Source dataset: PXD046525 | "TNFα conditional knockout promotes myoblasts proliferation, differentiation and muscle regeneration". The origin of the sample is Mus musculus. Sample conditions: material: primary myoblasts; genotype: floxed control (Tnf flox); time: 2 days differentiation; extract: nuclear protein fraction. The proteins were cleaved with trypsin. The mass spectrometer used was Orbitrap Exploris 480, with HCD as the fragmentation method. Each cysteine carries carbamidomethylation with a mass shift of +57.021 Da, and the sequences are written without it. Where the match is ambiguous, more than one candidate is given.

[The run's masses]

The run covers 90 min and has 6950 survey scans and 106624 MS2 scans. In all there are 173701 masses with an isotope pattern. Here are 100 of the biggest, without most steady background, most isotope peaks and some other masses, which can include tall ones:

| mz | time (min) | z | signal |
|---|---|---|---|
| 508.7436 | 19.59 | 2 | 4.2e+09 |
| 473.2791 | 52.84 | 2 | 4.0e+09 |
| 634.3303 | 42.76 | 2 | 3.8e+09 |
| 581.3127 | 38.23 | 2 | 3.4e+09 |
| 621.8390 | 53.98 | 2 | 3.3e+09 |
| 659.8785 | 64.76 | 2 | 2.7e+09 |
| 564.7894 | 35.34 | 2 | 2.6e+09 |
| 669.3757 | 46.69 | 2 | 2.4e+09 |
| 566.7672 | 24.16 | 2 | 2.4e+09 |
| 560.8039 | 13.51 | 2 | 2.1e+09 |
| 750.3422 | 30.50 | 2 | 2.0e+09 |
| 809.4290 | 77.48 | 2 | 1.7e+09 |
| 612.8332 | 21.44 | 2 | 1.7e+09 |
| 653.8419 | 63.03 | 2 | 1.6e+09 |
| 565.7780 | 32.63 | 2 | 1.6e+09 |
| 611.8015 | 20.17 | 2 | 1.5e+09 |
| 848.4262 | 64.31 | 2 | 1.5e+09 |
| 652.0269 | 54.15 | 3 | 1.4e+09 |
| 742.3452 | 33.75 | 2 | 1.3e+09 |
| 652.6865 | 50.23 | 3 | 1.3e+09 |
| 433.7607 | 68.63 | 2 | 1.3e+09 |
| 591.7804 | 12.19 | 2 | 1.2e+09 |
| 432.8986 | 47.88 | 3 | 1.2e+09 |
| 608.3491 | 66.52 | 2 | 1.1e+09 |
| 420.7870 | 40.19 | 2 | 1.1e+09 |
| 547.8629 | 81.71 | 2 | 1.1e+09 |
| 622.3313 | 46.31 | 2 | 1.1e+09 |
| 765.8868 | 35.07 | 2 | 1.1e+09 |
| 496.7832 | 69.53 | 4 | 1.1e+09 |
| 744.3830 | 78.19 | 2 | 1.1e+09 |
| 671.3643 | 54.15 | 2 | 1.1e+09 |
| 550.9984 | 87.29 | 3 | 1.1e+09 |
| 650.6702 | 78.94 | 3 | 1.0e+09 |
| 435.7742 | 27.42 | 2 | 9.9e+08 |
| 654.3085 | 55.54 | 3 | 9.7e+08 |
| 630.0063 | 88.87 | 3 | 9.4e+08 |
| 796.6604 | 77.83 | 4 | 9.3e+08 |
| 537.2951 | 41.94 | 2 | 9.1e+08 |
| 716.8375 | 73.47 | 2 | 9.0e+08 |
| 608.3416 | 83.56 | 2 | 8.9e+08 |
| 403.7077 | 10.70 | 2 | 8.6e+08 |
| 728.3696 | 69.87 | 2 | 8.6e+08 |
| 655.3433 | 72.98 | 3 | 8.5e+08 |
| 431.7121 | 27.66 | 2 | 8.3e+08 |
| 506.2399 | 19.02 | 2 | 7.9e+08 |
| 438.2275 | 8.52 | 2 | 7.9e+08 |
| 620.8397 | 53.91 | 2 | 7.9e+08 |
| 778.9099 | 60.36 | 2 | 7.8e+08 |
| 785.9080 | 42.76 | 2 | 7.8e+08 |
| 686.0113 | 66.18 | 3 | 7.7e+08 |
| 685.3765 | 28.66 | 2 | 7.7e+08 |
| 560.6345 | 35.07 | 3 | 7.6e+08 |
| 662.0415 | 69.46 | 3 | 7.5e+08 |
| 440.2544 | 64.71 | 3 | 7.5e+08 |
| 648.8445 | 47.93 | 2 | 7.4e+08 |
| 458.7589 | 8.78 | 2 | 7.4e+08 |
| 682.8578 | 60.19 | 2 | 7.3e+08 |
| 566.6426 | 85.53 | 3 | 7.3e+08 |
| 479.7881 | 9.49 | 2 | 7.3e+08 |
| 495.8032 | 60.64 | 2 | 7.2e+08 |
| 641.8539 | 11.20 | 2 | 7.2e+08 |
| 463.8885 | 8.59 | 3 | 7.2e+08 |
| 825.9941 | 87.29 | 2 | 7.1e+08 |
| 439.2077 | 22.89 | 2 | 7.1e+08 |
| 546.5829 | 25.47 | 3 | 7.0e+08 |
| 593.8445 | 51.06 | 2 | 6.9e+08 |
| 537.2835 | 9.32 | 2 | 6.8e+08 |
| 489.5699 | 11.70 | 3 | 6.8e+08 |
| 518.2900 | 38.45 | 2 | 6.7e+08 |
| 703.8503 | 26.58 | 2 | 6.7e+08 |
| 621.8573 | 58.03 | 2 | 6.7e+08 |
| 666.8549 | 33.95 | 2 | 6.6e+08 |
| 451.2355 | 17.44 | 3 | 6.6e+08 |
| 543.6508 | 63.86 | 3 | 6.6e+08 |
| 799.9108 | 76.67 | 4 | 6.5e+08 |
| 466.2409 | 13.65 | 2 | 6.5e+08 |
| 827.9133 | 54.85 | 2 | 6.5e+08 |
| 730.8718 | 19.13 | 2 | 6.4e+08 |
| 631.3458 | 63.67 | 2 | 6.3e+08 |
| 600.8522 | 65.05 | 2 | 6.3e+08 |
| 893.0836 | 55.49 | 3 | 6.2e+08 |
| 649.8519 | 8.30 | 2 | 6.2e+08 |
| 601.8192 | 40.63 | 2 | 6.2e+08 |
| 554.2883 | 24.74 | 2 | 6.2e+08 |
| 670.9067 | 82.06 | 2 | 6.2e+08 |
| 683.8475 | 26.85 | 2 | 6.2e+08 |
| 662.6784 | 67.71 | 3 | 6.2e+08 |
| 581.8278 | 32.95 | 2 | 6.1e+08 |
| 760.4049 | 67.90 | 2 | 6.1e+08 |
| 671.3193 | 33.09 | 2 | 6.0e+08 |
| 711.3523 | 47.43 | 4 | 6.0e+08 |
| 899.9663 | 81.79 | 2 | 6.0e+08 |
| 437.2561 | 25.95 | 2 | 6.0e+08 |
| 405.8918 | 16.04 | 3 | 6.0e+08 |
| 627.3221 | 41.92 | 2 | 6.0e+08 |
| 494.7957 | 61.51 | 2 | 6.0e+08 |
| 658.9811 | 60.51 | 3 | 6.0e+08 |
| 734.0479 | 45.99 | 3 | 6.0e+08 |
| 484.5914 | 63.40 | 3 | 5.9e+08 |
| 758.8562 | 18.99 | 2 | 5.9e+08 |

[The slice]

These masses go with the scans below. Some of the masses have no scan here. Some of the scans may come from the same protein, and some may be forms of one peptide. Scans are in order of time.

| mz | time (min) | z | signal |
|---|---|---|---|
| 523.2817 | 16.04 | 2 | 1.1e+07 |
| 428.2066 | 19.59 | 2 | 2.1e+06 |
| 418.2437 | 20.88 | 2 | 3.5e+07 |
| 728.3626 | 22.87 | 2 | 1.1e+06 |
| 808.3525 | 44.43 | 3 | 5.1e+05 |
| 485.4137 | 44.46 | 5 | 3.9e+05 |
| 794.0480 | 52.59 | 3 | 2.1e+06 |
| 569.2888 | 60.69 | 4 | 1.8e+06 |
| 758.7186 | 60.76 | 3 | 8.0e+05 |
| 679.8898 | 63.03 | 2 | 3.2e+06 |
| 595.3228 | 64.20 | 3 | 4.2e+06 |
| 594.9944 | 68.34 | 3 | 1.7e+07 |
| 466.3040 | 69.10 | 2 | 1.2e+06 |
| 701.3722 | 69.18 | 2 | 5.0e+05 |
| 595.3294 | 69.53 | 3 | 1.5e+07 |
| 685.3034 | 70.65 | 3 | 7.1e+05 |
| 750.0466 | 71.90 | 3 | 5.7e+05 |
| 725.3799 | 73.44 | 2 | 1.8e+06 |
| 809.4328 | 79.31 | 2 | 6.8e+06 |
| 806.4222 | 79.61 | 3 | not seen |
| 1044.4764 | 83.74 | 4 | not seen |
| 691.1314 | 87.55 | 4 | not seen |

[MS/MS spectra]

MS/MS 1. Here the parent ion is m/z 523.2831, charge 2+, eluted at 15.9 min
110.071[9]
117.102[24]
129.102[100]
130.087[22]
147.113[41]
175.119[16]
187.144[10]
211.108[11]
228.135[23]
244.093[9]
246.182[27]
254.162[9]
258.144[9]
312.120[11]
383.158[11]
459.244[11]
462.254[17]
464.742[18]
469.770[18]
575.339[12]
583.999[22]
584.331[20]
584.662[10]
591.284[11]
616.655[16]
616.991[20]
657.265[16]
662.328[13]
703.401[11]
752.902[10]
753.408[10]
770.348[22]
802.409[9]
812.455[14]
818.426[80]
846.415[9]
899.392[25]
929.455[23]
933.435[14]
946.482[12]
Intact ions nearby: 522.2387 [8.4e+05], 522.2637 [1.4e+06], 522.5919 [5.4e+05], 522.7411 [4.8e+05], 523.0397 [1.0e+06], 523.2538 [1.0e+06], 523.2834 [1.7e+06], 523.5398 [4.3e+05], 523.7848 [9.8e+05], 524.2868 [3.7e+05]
Best candidate: VQDQLSEVK 0.99
From: Nebulin (Neb, A0A571BF58)
Explained peaks: y1 +K = 147.113, y2 +V = 246.182, y4 +SE = 462.254, y5 +L = 575.339, y6 +Q = 703.401, y7 +D = 818.426, y8 +Q = 946.482, b2 +VQ = 228.135, y1-H2O = 129.102, y1-NH3 = 130.087, y8-NH3 = 929.455, y8-H2O^2+ = 464.742, b2-NH3 = 211.108

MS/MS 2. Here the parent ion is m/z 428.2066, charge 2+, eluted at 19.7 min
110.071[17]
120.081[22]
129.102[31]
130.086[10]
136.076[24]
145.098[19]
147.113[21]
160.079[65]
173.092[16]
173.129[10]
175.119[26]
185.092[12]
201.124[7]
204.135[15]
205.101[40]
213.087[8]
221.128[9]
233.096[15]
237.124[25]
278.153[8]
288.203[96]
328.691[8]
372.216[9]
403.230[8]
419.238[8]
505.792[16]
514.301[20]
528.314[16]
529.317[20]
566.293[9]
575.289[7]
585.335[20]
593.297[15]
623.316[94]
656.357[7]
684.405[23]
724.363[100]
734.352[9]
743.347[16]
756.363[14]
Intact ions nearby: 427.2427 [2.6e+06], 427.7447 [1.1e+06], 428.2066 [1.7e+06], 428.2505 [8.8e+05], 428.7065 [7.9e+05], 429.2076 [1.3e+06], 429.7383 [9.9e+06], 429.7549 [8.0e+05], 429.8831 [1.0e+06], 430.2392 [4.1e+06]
Best candidate: MTGYDIR 0.99
From: Nebulin (Neb, A0A571BF58)
Explained peaks: y1 +R = 175.119, y2 +I = 288.203, y3 +D = 403.230, y4 +Y = 566.293, y5 +G = 623.316, y6 +T = 724.363, b2 +MT = 233.096, a2 = 205.101, imm Y = 136.076

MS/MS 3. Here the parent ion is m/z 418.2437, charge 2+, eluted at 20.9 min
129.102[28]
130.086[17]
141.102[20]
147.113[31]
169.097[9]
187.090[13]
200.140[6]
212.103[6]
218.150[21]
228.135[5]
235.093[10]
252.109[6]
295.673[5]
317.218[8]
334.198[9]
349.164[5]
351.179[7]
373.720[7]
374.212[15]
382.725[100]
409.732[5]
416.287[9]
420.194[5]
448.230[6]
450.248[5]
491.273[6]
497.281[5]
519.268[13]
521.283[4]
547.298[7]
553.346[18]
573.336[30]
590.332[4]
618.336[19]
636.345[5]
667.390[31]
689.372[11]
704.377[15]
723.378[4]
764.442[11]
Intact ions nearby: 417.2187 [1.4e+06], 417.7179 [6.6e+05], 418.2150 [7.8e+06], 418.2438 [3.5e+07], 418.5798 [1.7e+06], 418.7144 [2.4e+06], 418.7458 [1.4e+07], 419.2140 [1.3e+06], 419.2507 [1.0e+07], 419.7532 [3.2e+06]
Best candidate: AKMTSVAK 0.85
From: Kcnj10 protein (Kcnj10, Q499F6)
Explained peaks: y1 +K = 147.113, y2 +A = 218.150, y3 +V = 317.218, y6 +MTS = 636.345, y7 +K = 764.442, y7^2+ = 382.725, b2 +AK = 200.140, b5 +MTS = 519.268, b6 +V = 618.336, b7 +A = 689.372, y1-H2O = 129.102, y1-NH3 = 130.086, y7-H2O^2+ = 373.720, y7-NH3^2+ = 374.212, a5 = 491.273, precursor-NH3^2+ = 409.732, internal KMTS = 448.230

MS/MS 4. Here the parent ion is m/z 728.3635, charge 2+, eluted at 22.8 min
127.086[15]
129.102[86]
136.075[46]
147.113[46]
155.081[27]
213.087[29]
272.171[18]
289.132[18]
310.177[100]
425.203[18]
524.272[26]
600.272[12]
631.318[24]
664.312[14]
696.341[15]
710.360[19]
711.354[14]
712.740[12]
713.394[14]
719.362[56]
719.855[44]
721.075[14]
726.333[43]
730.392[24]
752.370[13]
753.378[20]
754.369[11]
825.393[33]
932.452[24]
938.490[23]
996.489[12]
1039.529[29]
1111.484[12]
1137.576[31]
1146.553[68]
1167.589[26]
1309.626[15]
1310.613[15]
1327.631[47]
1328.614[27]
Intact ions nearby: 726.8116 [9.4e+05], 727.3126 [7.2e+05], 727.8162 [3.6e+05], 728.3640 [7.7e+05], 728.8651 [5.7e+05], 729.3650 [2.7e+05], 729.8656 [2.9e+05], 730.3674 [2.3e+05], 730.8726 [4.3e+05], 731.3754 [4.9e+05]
Best candidate: KCQTLVSDVDYK 0.99
From: Nebulin (Neb, A0A571BF58)
Explained peaks: y1 +K = 147.113, y2 +Y = 310.177, y3 +D = 425.203, y4 +V = 524.272, y6 +SD = 726.333, y7 +V = 825.393, y8 +L = 938.490, y9 +T = 1039.529, y10 +Q = 1167.589, y11 +C = 1327.631, y11^2+ = 664.312, b2 +KC = 289.132, b5 +QTL = 631.318, b6 +V = 730.392, b8 +SD = 932.452, b10 +VD = 1146.553, b11 +Y = 1309.626, y1-H2O = 129.102, precursor-H2O^2+ = 719.362, precursor-NH3^2+ = 719.855, imm Y = 136.075

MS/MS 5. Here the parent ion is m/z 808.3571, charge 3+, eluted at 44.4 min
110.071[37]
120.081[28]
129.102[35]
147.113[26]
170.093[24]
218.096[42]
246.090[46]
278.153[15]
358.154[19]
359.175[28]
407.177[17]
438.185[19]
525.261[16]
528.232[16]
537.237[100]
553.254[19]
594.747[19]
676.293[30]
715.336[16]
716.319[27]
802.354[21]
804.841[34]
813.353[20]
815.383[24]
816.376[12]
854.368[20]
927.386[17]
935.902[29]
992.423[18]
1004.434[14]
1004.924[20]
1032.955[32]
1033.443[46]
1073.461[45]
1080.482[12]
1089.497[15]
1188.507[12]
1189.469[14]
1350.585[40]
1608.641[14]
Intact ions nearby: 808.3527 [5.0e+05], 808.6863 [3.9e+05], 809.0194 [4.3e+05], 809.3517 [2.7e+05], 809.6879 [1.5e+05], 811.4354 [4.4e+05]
Best candidate: NMLGHYVGSFEDPYHTHCMK 0.90
From: Nebulin (Neb, A0A571BF58)
Explained peaks: y1 +K = 147.113, y2 +M = 278.153, y3 +C = 438.185, y5 +TH = 676.293, y6 +H = 813.353, y6^2+ = 407.177, y8 +PY = 1073.461, y8^2+ = 537.237, y9 +D = 1188.507, y9^2+ = 594.747, y13 = 1608.641, y13^2+ = 804.841, y14^2+ +V = 854.368, y15^2+ +Y = 935.902, y16^2+ +H = 1004.434, y17^2+ +G = 1032.955, y18^2+ +L = 1089.497, b2 +NM = 246.090, b3 +L = 359.175, b5 +GH = 553.254, b6 +Y = 716.319, b7 +V = 815.383, b12 = 1350.585, y1-H2O = 129.102, y8-H2O^2+ = 528.232, y15-NH3^2+ = 927.386, y18-H2O^2+ = 1080.482, a2 = 218.096, a5 = 525.261, precursor-H2O^3+ = 802.354, internal GHY = 358.154, imm H = 110.071, imm F = 120.081

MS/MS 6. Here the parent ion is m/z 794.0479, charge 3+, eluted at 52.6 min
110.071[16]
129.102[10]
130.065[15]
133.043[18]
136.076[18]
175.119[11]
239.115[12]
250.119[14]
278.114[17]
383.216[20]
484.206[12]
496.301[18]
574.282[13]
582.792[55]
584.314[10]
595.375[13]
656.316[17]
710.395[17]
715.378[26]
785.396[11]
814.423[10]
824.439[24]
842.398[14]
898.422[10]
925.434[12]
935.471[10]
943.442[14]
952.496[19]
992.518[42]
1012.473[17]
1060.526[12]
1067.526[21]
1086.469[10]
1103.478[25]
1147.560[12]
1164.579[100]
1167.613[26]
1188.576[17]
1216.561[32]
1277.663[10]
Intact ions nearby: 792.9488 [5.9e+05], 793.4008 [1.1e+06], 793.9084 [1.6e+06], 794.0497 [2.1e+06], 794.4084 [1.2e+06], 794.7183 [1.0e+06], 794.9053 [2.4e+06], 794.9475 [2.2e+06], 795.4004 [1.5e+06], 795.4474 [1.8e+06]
Best candidate: NYLHQWTCLPDQNDVIHAR 0.99
From: Nebulin (Neb, A0A571BF58)
Explained peaks: y1 +R = 175.119, y3 +HA = 383.216, y4 +I = 496.301, y5 +V = 595.375, y6 +D = 710.395, y7 +N = 824.439, y8 +Q = 952.496, y9 +D = 1067.526, y10 +P = 1164.579, y10^2+ = 582.792, y11 +L = 1277.663, b2 +NY = 278.114, b5 +LHQ = 656.316, b6 +W = 842.398, b7 +T = 943.442, b8 +C = 1103.478, b9 +L = 1216.561, y8-NH3 = 935.471, y10-NH3 = 1147.560, y10-NH3^2+ = 574.282, b7-H2O = 925.434, a2 = 250.119, imm H = 110.071, imm C(cam) = 133.043, imm Y = 136.076

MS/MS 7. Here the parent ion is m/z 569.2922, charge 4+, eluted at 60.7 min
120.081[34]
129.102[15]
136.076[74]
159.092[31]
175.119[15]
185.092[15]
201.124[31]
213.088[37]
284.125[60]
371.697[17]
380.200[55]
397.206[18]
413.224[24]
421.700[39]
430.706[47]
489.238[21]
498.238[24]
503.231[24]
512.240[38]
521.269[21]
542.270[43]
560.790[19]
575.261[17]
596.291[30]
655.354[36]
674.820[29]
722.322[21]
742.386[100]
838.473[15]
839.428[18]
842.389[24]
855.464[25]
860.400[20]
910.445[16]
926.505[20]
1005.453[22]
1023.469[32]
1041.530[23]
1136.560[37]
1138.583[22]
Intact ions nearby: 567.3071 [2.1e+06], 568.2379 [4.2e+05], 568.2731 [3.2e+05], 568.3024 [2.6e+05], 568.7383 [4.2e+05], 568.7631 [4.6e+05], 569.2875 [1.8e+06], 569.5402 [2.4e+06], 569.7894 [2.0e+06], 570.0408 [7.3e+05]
Best candidate: (pyro)-QPLHHYTYLPDALSLEHTR 0.90
From: Nebulin (Neb, A0A571BF58)
Explained peaks: y1 +R = 175.119, y3 +HT = 413.224, y4 +E = 542.270, y5 +L = 655.354, y6 +S = 742.386, y6^2+ = 371.697, y7 +L = 855.464, y8 +A = 926.505, y9 +D = 1041.530, y9^2+ = 521.269, y10 +P = 1138.583, y10^3+ = 380.200, b5 = 596.291, b7 +YT = 860.400, b7^2+ = 430.706, b8 +Y = 1023.469, b8^2+ = 512.240, b9 +L = 1136.560, b11^2+ +PD = 674.820, y10-H2O^2+ = 560.790, b7-H2O = 842.389, b7-H2O^2+ = 421.700, b8-H2O = 1005.453, b8-H2O^2+ = 503.231, internal PD-CO = 185.092, internal LS = 201.124, internal PD = 213.088, internal PDA = 284.125, internal LPDA = 397.206, internal YLPD = 489.238, imm Y = 136.076

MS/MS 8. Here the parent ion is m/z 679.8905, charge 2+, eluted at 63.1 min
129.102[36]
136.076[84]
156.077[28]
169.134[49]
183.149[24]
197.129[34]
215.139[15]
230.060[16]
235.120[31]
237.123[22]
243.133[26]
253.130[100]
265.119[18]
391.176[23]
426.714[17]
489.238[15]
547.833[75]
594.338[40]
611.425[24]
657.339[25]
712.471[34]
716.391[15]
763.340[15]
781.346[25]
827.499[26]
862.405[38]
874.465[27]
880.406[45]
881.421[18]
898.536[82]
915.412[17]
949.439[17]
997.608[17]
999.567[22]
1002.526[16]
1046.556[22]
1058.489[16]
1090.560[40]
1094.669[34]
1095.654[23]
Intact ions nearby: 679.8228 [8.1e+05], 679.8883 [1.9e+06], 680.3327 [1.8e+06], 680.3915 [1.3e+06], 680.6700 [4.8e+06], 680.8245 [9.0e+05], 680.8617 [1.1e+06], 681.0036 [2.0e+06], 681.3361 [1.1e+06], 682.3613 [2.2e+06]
Best candidate: YTPVADTPILIR 0.99
From: Nebulin (Neb, A0A571BF58)
Explained peaks: y5 = 611.425, y6 +T = 712.471, y7 +D = 827.499, y8 +A = 898.536, y9 +V = 997.608, y10 +P = 1094.669, y10^2+ = 547.833, b2 +YT = 265.119, a2 = 237.123, imm Y = 136.076

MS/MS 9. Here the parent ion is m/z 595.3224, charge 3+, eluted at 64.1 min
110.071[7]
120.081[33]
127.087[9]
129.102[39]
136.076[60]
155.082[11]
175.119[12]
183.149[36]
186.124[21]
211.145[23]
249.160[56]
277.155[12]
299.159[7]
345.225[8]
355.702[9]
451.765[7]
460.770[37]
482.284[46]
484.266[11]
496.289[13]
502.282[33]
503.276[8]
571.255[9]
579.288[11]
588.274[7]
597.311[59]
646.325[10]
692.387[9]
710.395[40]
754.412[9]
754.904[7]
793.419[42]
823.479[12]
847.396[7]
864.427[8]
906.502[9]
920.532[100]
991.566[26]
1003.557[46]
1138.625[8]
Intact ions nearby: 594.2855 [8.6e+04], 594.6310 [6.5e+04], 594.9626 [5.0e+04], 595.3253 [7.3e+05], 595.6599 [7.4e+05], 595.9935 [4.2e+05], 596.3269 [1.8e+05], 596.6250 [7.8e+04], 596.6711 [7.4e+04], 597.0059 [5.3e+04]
Best candidate: LYGPTNFAPIIN(deam)HVAR 0.99
From: Copine-1 (Cpne1, Q8C166)
Explained peaks: y1 +R = 175.119, y3 +VA = 345.225, y4 +H = 482.284, y5 +N(deam) = 597.311, y5^2+ = 299.159, y6 +I = 710.395, y6^2+ = 355.702, y7 +I = 823.479, y8 +P = 920.532, y8^2+ = 460.770, y9 +A = 991.566, y9^2+ = 496.289, y13^3+ = 484.266, y14^2+ +G = 754.412, y14^3+ = 503.276, b2 +LY = 277.155, b6 = 646.325, b8 +FA = 864.427, b8-NH3 = 847.396, a2 = 249.160, internal GP-CO = 127.087, internal GP = 155.082, internal PI-CO = 183.149, internal PI = 211.145, imm H = 110.071, imm F = 120.081, imm Y = 136.076

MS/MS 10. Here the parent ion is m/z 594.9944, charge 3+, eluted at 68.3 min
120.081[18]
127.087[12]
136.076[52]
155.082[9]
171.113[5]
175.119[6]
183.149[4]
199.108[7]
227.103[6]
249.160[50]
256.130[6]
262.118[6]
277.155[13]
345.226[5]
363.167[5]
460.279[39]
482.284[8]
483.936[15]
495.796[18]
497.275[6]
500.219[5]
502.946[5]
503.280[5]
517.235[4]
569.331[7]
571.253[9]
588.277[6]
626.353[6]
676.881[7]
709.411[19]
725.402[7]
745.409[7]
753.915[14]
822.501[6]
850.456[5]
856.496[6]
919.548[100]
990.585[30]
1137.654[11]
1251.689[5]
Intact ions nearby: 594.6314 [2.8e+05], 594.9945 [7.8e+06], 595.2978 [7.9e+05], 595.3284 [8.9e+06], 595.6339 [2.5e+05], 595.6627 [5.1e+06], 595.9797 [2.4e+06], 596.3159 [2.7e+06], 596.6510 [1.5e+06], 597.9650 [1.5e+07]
Relative to scan 9, the neutral mass is about 0.98 Da lighter. Shared peaks include that scan's b2, y1, y3 and y4. Shifted by that mass, divided by the ion's charge: scan 9's y6 to 709.411, y7 to 822.501, y8 to 919.548, y8^2+ to 460.279, y9 to 990.585.
Best candidate: LYGPTNFAPIINHVAR 0.99
From: Copine-1 (Cpne1, Q8C166)
Explained peaks: y1 +R = 175.119, y3 +VA = 345.226, y4 +H = 482.284, y6 +IN = 709.411, y7 +I = 822.501, y8 +P = 919.548, y8^2+ = 460.279, y9 +A = 990.585, y9^2+ = 495.796, y10 +F = 1137.654, y10^2+ = 569.331, y11 +N = 1251.689, y11^2+ = 626.353, y12^2+ +T = 676.881, y13^2+ +P = 725.402, y13^3+ = 483.936, y14^2+ +G = 753.915, y14^3+ = 502.946, b2 +LY = 277.155, a2 = 249.160, internal GP-CO = 127.087, internal GP = 155.082, internal VA = 171.113, internal PT = 199.108, internal GPT = 256.130, internal NF = 262.118, internal TNF = 363.167, imm F = 120.081, imm Y = 136.076, y14^3+ 13C = 503.280

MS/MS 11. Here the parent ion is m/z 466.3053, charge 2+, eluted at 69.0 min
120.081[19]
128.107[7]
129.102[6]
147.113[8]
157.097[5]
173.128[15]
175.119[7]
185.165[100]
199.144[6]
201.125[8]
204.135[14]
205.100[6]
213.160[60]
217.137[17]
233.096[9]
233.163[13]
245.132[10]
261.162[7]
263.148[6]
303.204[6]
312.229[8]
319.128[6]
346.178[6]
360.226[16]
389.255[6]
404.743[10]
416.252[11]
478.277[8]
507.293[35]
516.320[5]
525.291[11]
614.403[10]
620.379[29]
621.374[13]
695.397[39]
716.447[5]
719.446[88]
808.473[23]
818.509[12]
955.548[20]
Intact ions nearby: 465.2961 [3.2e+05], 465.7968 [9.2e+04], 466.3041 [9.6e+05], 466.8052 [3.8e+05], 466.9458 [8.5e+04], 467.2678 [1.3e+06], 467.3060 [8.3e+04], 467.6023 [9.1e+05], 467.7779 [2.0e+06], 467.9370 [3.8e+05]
Best candidate: LVVLFGVGK 0.99
From: Mediator of RNA polymerase II transcription subunit 12 (Med12, A2AGH6)
Explained peaks: y1 +K = 147.113, y2 +G = 204.135, y3 +V = 303.204, y4 +G = 360.226, y5 +F = 507.293, y6 +L = 620.379, y7 +V = 719.446, y8 +V = 818.509, b2 +LV = 213.160, b3 +V = 312.229, y1-H2O = 129.102, a2 = 185.165, internal GV = 157.097, internal VV = 199.144, internal LF-CO = 233.163, internal LF = 261.162, imm F = 120.081

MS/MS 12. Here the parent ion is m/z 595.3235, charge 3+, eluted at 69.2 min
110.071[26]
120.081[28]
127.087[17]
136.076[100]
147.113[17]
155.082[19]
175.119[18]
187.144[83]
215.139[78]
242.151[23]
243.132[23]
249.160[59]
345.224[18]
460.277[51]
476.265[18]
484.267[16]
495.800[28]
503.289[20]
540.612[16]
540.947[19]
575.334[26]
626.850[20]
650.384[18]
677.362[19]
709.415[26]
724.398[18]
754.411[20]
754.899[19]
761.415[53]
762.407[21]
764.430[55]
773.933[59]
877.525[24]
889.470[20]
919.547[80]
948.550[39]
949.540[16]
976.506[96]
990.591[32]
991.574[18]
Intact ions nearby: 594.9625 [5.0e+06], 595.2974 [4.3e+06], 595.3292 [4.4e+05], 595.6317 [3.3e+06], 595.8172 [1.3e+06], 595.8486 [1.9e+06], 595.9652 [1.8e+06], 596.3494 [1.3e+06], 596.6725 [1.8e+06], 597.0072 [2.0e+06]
Same precursor as scan 9, but 5 min later. A modification may sit on another residue here, which would move the fragments between the two sites. The peaks in common include scan 9's y1, y3, y13^3+ and y14^2+.
Best candidate: LYGPTN(deam)FAPIINHVAR 0.95
From: Copine-1 (Cpne1, Q8C166)
Explained peaks: y1 +R = 175.119, y3 +VA = 345.224, y6 +INH = 709.415, y8 +PI = 919.547, y8^2+ = 460.277, y9 +A = 990.591, y9^2+ = 495.800, y11^2+ +N(deam)F = 626.850, y12^2+ +T = 677.362, y13^3+ +P = 484.267, y14^2+ +G = 754.411, a2 = 249.160, internal PIINH = 575.334, imm H = 110.071, imm F = 120.081, imm Y = 136.076

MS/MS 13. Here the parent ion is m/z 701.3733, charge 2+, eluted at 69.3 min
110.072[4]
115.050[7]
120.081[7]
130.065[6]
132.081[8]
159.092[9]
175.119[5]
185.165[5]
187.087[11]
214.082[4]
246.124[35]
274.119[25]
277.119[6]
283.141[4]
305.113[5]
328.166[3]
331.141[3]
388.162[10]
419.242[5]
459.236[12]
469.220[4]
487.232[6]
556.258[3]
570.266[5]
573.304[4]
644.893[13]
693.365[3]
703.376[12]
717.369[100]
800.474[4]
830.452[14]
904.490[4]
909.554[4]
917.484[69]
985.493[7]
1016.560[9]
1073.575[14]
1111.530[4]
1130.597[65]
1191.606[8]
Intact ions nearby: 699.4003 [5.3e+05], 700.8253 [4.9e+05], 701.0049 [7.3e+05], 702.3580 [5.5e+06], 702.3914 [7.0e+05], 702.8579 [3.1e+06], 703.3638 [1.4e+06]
Best candidate: unknown

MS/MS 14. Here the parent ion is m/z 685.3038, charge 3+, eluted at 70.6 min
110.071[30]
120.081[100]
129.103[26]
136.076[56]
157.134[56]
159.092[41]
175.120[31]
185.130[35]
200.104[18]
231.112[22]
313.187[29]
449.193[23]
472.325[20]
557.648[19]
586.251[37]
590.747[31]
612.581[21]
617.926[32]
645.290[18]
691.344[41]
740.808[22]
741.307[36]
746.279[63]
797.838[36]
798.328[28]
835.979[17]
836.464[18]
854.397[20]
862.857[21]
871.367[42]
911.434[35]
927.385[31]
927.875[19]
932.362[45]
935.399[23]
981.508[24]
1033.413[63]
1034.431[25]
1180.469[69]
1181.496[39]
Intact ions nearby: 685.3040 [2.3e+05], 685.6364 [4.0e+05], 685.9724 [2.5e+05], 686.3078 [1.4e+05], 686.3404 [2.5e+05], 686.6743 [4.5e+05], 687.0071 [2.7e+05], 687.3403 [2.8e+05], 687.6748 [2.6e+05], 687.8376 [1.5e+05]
Best candidate: LAQFNNWFTWCHNCR 0.99
From: GATOR2 complex protein MIOS (Mios, Q8VE19)
Explained peaks: y1 +R = 175.120, y3 +NC = 449.193, y4 +H = 586.251, y5 +C = 746.279, y6 +W = 932.362, y7 +T = 1033.413, y8 +F = 1180.469, y8^2+ = 590.747, y10^2+ +NW = 740.808, y11^2+ +N = 797.838, y12^2+ +F = 871.367, y13^2+ +Q = 935.399, b2 +LA = 185.130, b3 +Q = 313.187, y12-NH3^2+ = 862.857, a2 = 157.134, internal AQ = 200.104, imm H = 110.071, imm F = 120.081, imm W = 159.092, y10^2+ 13C = 741.307

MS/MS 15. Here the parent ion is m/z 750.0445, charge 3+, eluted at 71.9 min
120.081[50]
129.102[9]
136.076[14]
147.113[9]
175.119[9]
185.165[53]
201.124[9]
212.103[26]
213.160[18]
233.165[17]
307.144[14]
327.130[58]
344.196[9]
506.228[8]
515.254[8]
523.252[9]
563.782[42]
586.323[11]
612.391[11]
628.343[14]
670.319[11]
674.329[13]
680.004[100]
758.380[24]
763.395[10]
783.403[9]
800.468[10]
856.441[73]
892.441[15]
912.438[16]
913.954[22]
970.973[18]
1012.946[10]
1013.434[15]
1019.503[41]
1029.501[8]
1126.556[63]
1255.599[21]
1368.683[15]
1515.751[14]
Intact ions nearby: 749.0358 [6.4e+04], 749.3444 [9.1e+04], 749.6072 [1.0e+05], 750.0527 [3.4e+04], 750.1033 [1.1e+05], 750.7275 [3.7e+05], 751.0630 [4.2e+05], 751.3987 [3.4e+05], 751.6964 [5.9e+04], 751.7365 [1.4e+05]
Best candidate: FSVSLQHFCGGDLSTPIQVR 0.40
From: Copine-1 (Cpne1, Q8C166), if the peptide is right
Explained peaks: y1 +R = 175.119, y5 = 612.391, y7 +ST = 800.468, imm F = 120.081
Further peaks fit a co-eluting peptide: VLPNDPVFLEPHEELTLCK (3+, m/z 750.72): y1 = 147.113, b2 = 213.160, y2 = 307.144, y7 = 892.441, y8 = 1029.501, y9 = 1126.556, y10 = 1255.599, y11 = 1368.683, y12 = 1515.751

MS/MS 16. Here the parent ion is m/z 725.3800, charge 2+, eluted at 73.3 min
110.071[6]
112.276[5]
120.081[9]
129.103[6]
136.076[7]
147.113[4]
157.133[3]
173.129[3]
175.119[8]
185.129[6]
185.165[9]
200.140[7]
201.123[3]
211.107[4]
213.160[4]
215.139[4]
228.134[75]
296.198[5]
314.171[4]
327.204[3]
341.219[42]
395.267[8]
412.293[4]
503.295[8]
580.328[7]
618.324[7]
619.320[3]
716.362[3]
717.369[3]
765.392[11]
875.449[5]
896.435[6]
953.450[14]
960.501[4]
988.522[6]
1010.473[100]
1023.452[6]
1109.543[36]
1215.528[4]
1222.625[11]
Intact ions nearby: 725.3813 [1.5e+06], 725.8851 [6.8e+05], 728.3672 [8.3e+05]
Best candidate: LNLVGGMFDTVQR 0.99
From: Mediator of RNA polymerase II transcription subunit 12 (Med12, A2AGH6) (or a close relative)
Explained peaks: y1 +R = 175.119, y4 +TVQ = 503.295, y5 +D = 618.324, y6 +F = 765.392, y7 +M = 896.435, y8 +G = 953.450, y9 +G = 1010.473, y10 +V = 1109.543, y11 +L = 1222.625, b2 +LN = 228.134, b3 +L = 341.219, b2-NH3 = 211.107, a2 = 200.140, internal TV-CO = 173.129, internal LV-CO = 185.165, internal TV = 201.123, internal LV = 213.160, internal NLV = 327.204, imm F = 120.081

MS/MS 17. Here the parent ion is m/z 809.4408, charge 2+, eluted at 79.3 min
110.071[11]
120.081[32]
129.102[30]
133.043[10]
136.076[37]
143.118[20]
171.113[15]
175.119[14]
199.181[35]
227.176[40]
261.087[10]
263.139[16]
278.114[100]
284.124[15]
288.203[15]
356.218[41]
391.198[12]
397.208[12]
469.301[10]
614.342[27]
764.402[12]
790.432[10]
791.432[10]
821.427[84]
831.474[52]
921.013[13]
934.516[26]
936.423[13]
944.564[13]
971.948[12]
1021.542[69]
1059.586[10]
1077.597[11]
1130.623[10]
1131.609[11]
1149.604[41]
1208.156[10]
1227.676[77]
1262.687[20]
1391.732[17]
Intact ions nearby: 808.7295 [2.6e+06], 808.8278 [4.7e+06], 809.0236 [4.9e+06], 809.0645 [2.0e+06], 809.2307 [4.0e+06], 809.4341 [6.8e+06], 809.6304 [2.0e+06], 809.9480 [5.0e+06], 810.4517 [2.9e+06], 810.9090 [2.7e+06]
Best candidate: YNLPADLPQFIQAK 0.90
From: Nebulin (Neb, A0A571BF58)
Explained peaks: y7 = 831.474, y8 +L = 944.564, y9 +D = 1059.586, y10 +A = 1130.623, y11 +P = 1227.676, y11^2+ = 614.342, b2 +YN = 278.114, b3 +L = 391.198, y1-H2O = 129.102, b2-NH3 = 261.087, internal PAD = 284.124, internal LPAD = 397.208, imm F = 120.081, imm Y = 136.076

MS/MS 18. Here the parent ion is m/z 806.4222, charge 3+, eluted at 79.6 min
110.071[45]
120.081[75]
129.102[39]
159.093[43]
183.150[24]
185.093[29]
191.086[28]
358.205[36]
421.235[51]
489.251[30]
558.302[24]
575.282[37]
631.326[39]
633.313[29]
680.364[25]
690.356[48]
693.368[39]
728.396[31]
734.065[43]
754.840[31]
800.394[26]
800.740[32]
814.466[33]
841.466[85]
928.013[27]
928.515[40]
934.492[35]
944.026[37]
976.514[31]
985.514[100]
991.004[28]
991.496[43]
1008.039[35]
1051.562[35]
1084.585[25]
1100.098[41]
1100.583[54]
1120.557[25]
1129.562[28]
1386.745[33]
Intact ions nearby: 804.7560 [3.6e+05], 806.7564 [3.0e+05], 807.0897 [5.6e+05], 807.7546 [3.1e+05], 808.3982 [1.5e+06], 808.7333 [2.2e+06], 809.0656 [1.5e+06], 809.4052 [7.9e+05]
Best candidate: MSPSQFAR(me2)VPGFVGSPLAAMNPK 0.85
From: Protein PAT1 homolog 1 (Patl1, Q3TC46)
Explained peaks: y3 +NPK = 358.205, y4 +M = 489.251, y6 +AA = 631.326, y8 +PL = 841.466, y8^2+ = 421.235, y10 +GS = 985.514, y11 +V = 1084.585, y14^2+ +PGF = 693.368, y18^2+ = 944.026, y19^2+ +Q = 1008.039, y20^2+ +S = 1051.562, y21^2+ +P = 1100.098, y1-H2O = 129.102, a2 = 191.086, precursor-NH3^3+ = 800.740, internal SP = 185.093, imm F = 120.081

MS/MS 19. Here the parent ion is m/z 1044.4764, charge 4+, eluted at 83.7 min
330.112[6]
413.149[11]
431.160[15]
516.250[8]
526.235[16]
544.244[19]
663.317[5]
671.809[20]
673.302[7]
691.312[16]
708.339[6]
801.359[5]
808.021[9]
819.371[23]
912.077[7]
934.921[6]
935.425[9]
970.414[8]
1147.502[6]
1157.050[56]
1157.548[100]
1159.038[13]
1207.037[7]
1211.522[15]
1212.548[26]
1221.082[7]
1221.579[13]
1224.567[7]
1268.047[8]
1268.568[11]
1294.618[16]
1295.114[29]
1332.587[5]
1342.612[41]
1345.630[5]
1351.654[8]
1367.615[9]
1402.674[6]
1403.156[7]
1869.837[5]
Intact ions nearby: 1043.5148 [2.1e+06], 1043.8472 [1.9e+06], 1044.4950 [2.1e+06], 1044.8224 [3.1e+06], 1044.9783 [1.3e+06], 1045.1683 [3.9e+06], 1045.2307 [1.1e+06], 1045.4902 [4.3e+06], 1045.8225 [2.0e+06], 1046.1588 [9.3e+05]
Best candidate: CSDYDSDGSHDLIGTFHTTLAQLQAVPAEFECVHPEK 0.60
From: Copine-1 (Cpne1, Q8C166), if the peptide is right
Explained peaks: y11 = 1342.612, y11^2+ = 671.809, b21^2+ = 1147.502, b22^2+ +Q = 1211.522, b22^3+ = 808.021, b23^2+ +L = 1268.047, b25^2+ +QA = 1367.615, b25^3+ = 912.077

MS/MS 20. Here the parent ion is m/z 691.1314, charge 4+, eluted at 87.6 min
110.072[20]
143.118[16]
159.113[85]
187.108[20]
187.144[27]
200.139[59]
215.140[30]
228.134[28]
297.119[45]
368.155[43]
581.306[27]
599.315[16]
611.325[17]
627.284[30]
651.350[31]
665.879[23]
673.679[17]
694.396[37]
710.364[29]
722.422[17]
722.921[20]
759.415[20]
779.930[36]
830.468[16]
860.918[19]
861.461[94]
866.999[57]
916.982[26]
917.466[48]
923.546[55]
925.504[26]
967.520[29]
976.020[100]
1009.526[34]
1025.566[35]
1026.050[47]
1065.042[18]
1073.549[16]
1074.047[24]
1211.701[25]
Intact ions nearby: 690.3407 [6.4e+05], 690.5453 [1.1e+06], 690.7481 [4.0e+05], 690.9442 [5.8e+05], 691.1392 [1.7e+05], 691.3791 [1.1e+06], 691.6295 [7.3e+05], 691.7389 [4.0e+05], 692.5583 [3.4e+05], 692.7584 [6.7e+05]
Best candidate: QGQAITLVTQYDIHLLHAIEEQIK 0.90
From: Probable ATP-dependent RNA helicase DDX49 (Ddx49, Q4FZF3)
Explained peaks: y6 = 759.415, y7 +A = 830.468, y8 +H = 967.520, y11^2+ +HLL = 665.879, y12^2+ +I = 722.422, y13^2+ +D = 779.930, y14^2+ +Y = 861.461, y15^2+ +Q = 925.504, y16^2+ +T = 976.020, y17^2+ +V = 1025.566, b6 = 599.315, y15-NH3^2+ = 916.982, b3-NH3 = 297.119, b4-NH3 = 368.155, b6-H2O = 581.306, b7-H2O = 694.396, internal IT-CO = 187.144, internal IT = 215.140, imm H = 110.072, y12^2+ 13C = 722.921

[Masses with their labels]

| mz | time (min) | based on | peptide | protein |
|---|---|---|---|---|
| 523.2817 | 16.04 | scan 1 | VQDQLSEVK | Neb |
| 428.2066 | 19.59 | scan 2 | MTGYDIR | Neb |
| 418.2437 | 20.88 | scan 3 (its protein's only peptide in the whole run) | AKMTSVAK | Kcnj10 (rests on one peptide) |
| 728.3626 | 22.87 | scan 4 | KCQTLVSDVDYK | Neb |
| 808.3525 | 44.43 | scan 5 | NMLGHYVGSFEDPYHTHCMK | Neb |
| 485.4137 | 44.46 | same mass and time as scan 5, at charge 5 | NMLGHYVGSFEDPYHTHCMK | Neb |
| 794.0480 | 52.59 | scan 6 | NYLHQWTCLPDQNDVIHAR | Neb |
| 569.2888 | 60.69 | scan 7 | (pyro)-QPLHHYTYLPDALSLEHTR | Neb |
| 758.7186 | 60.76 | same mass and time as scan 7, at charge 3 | (pyro)-QPLHHYTYLPDALSLEHTR | Neb |
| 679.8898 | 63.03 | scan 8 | YTPVADTPILIR | Neb |
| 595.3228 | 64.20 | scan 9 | LYGPTNFAPIIN(deam)HVAR | Cpne1 |
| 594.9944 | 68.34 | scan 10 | LYGPTNFAPIINHVAR | Cpne1 |
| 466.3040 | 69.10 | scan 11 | LVVLFGVGK | Med12 |
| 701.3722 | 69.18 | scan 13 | unknown | - |
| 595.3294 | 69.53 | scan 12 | LYGPTN(deam)FAPIINHVAR | Cpne1 |
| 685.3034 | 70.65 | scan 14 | LAQFNNWFTWCHNCR | Mios |
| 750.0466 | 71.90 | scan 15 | FSVSLQHFCGGDLSTPIQVR (only a guess) | Cpne1, if the peptide is right |
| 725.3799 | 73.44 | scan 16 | LNLVGGMFDTVQR | Med12 (or a close relative) |
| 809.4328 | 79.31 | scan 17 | YNLPADLPQFIQAK | Neb |
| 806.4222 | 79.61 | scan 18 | MSPSQFAR(me2)VPGFVGSPLAAMNPK | Patl1 |
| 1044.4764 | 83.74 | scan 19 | CSDYDSDGSHDLIGTFHTTLAQLQAVPAEFECVHPEK (uncertain) | Cpne1, if the peptide is right |
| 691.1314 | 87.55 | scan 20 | QGQAITLVTQYDIHLLHAIEEQIK | Ddx49 |

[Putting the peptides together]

- Scans 1, 2, 4, 5, 6, 7, 8 and 17: 8 peptides of Nebulin (Neb, A0A571BF58). These scans cover residues 123-131, 671-690, 1023-1036, 1402-1420, 2621-2639, 3581-3592, 4463-4469 and 5966-5977 of its 7523 residues.
- Scans 11 and 16: 2 peptides of Mediator of RNA polymerase II transcription subunit 12 (Med12, A2AGH6). These scans cover residues 755-763 and 1538-1550 of its 2190 residues. 1 of the peptides could also come from a close relative.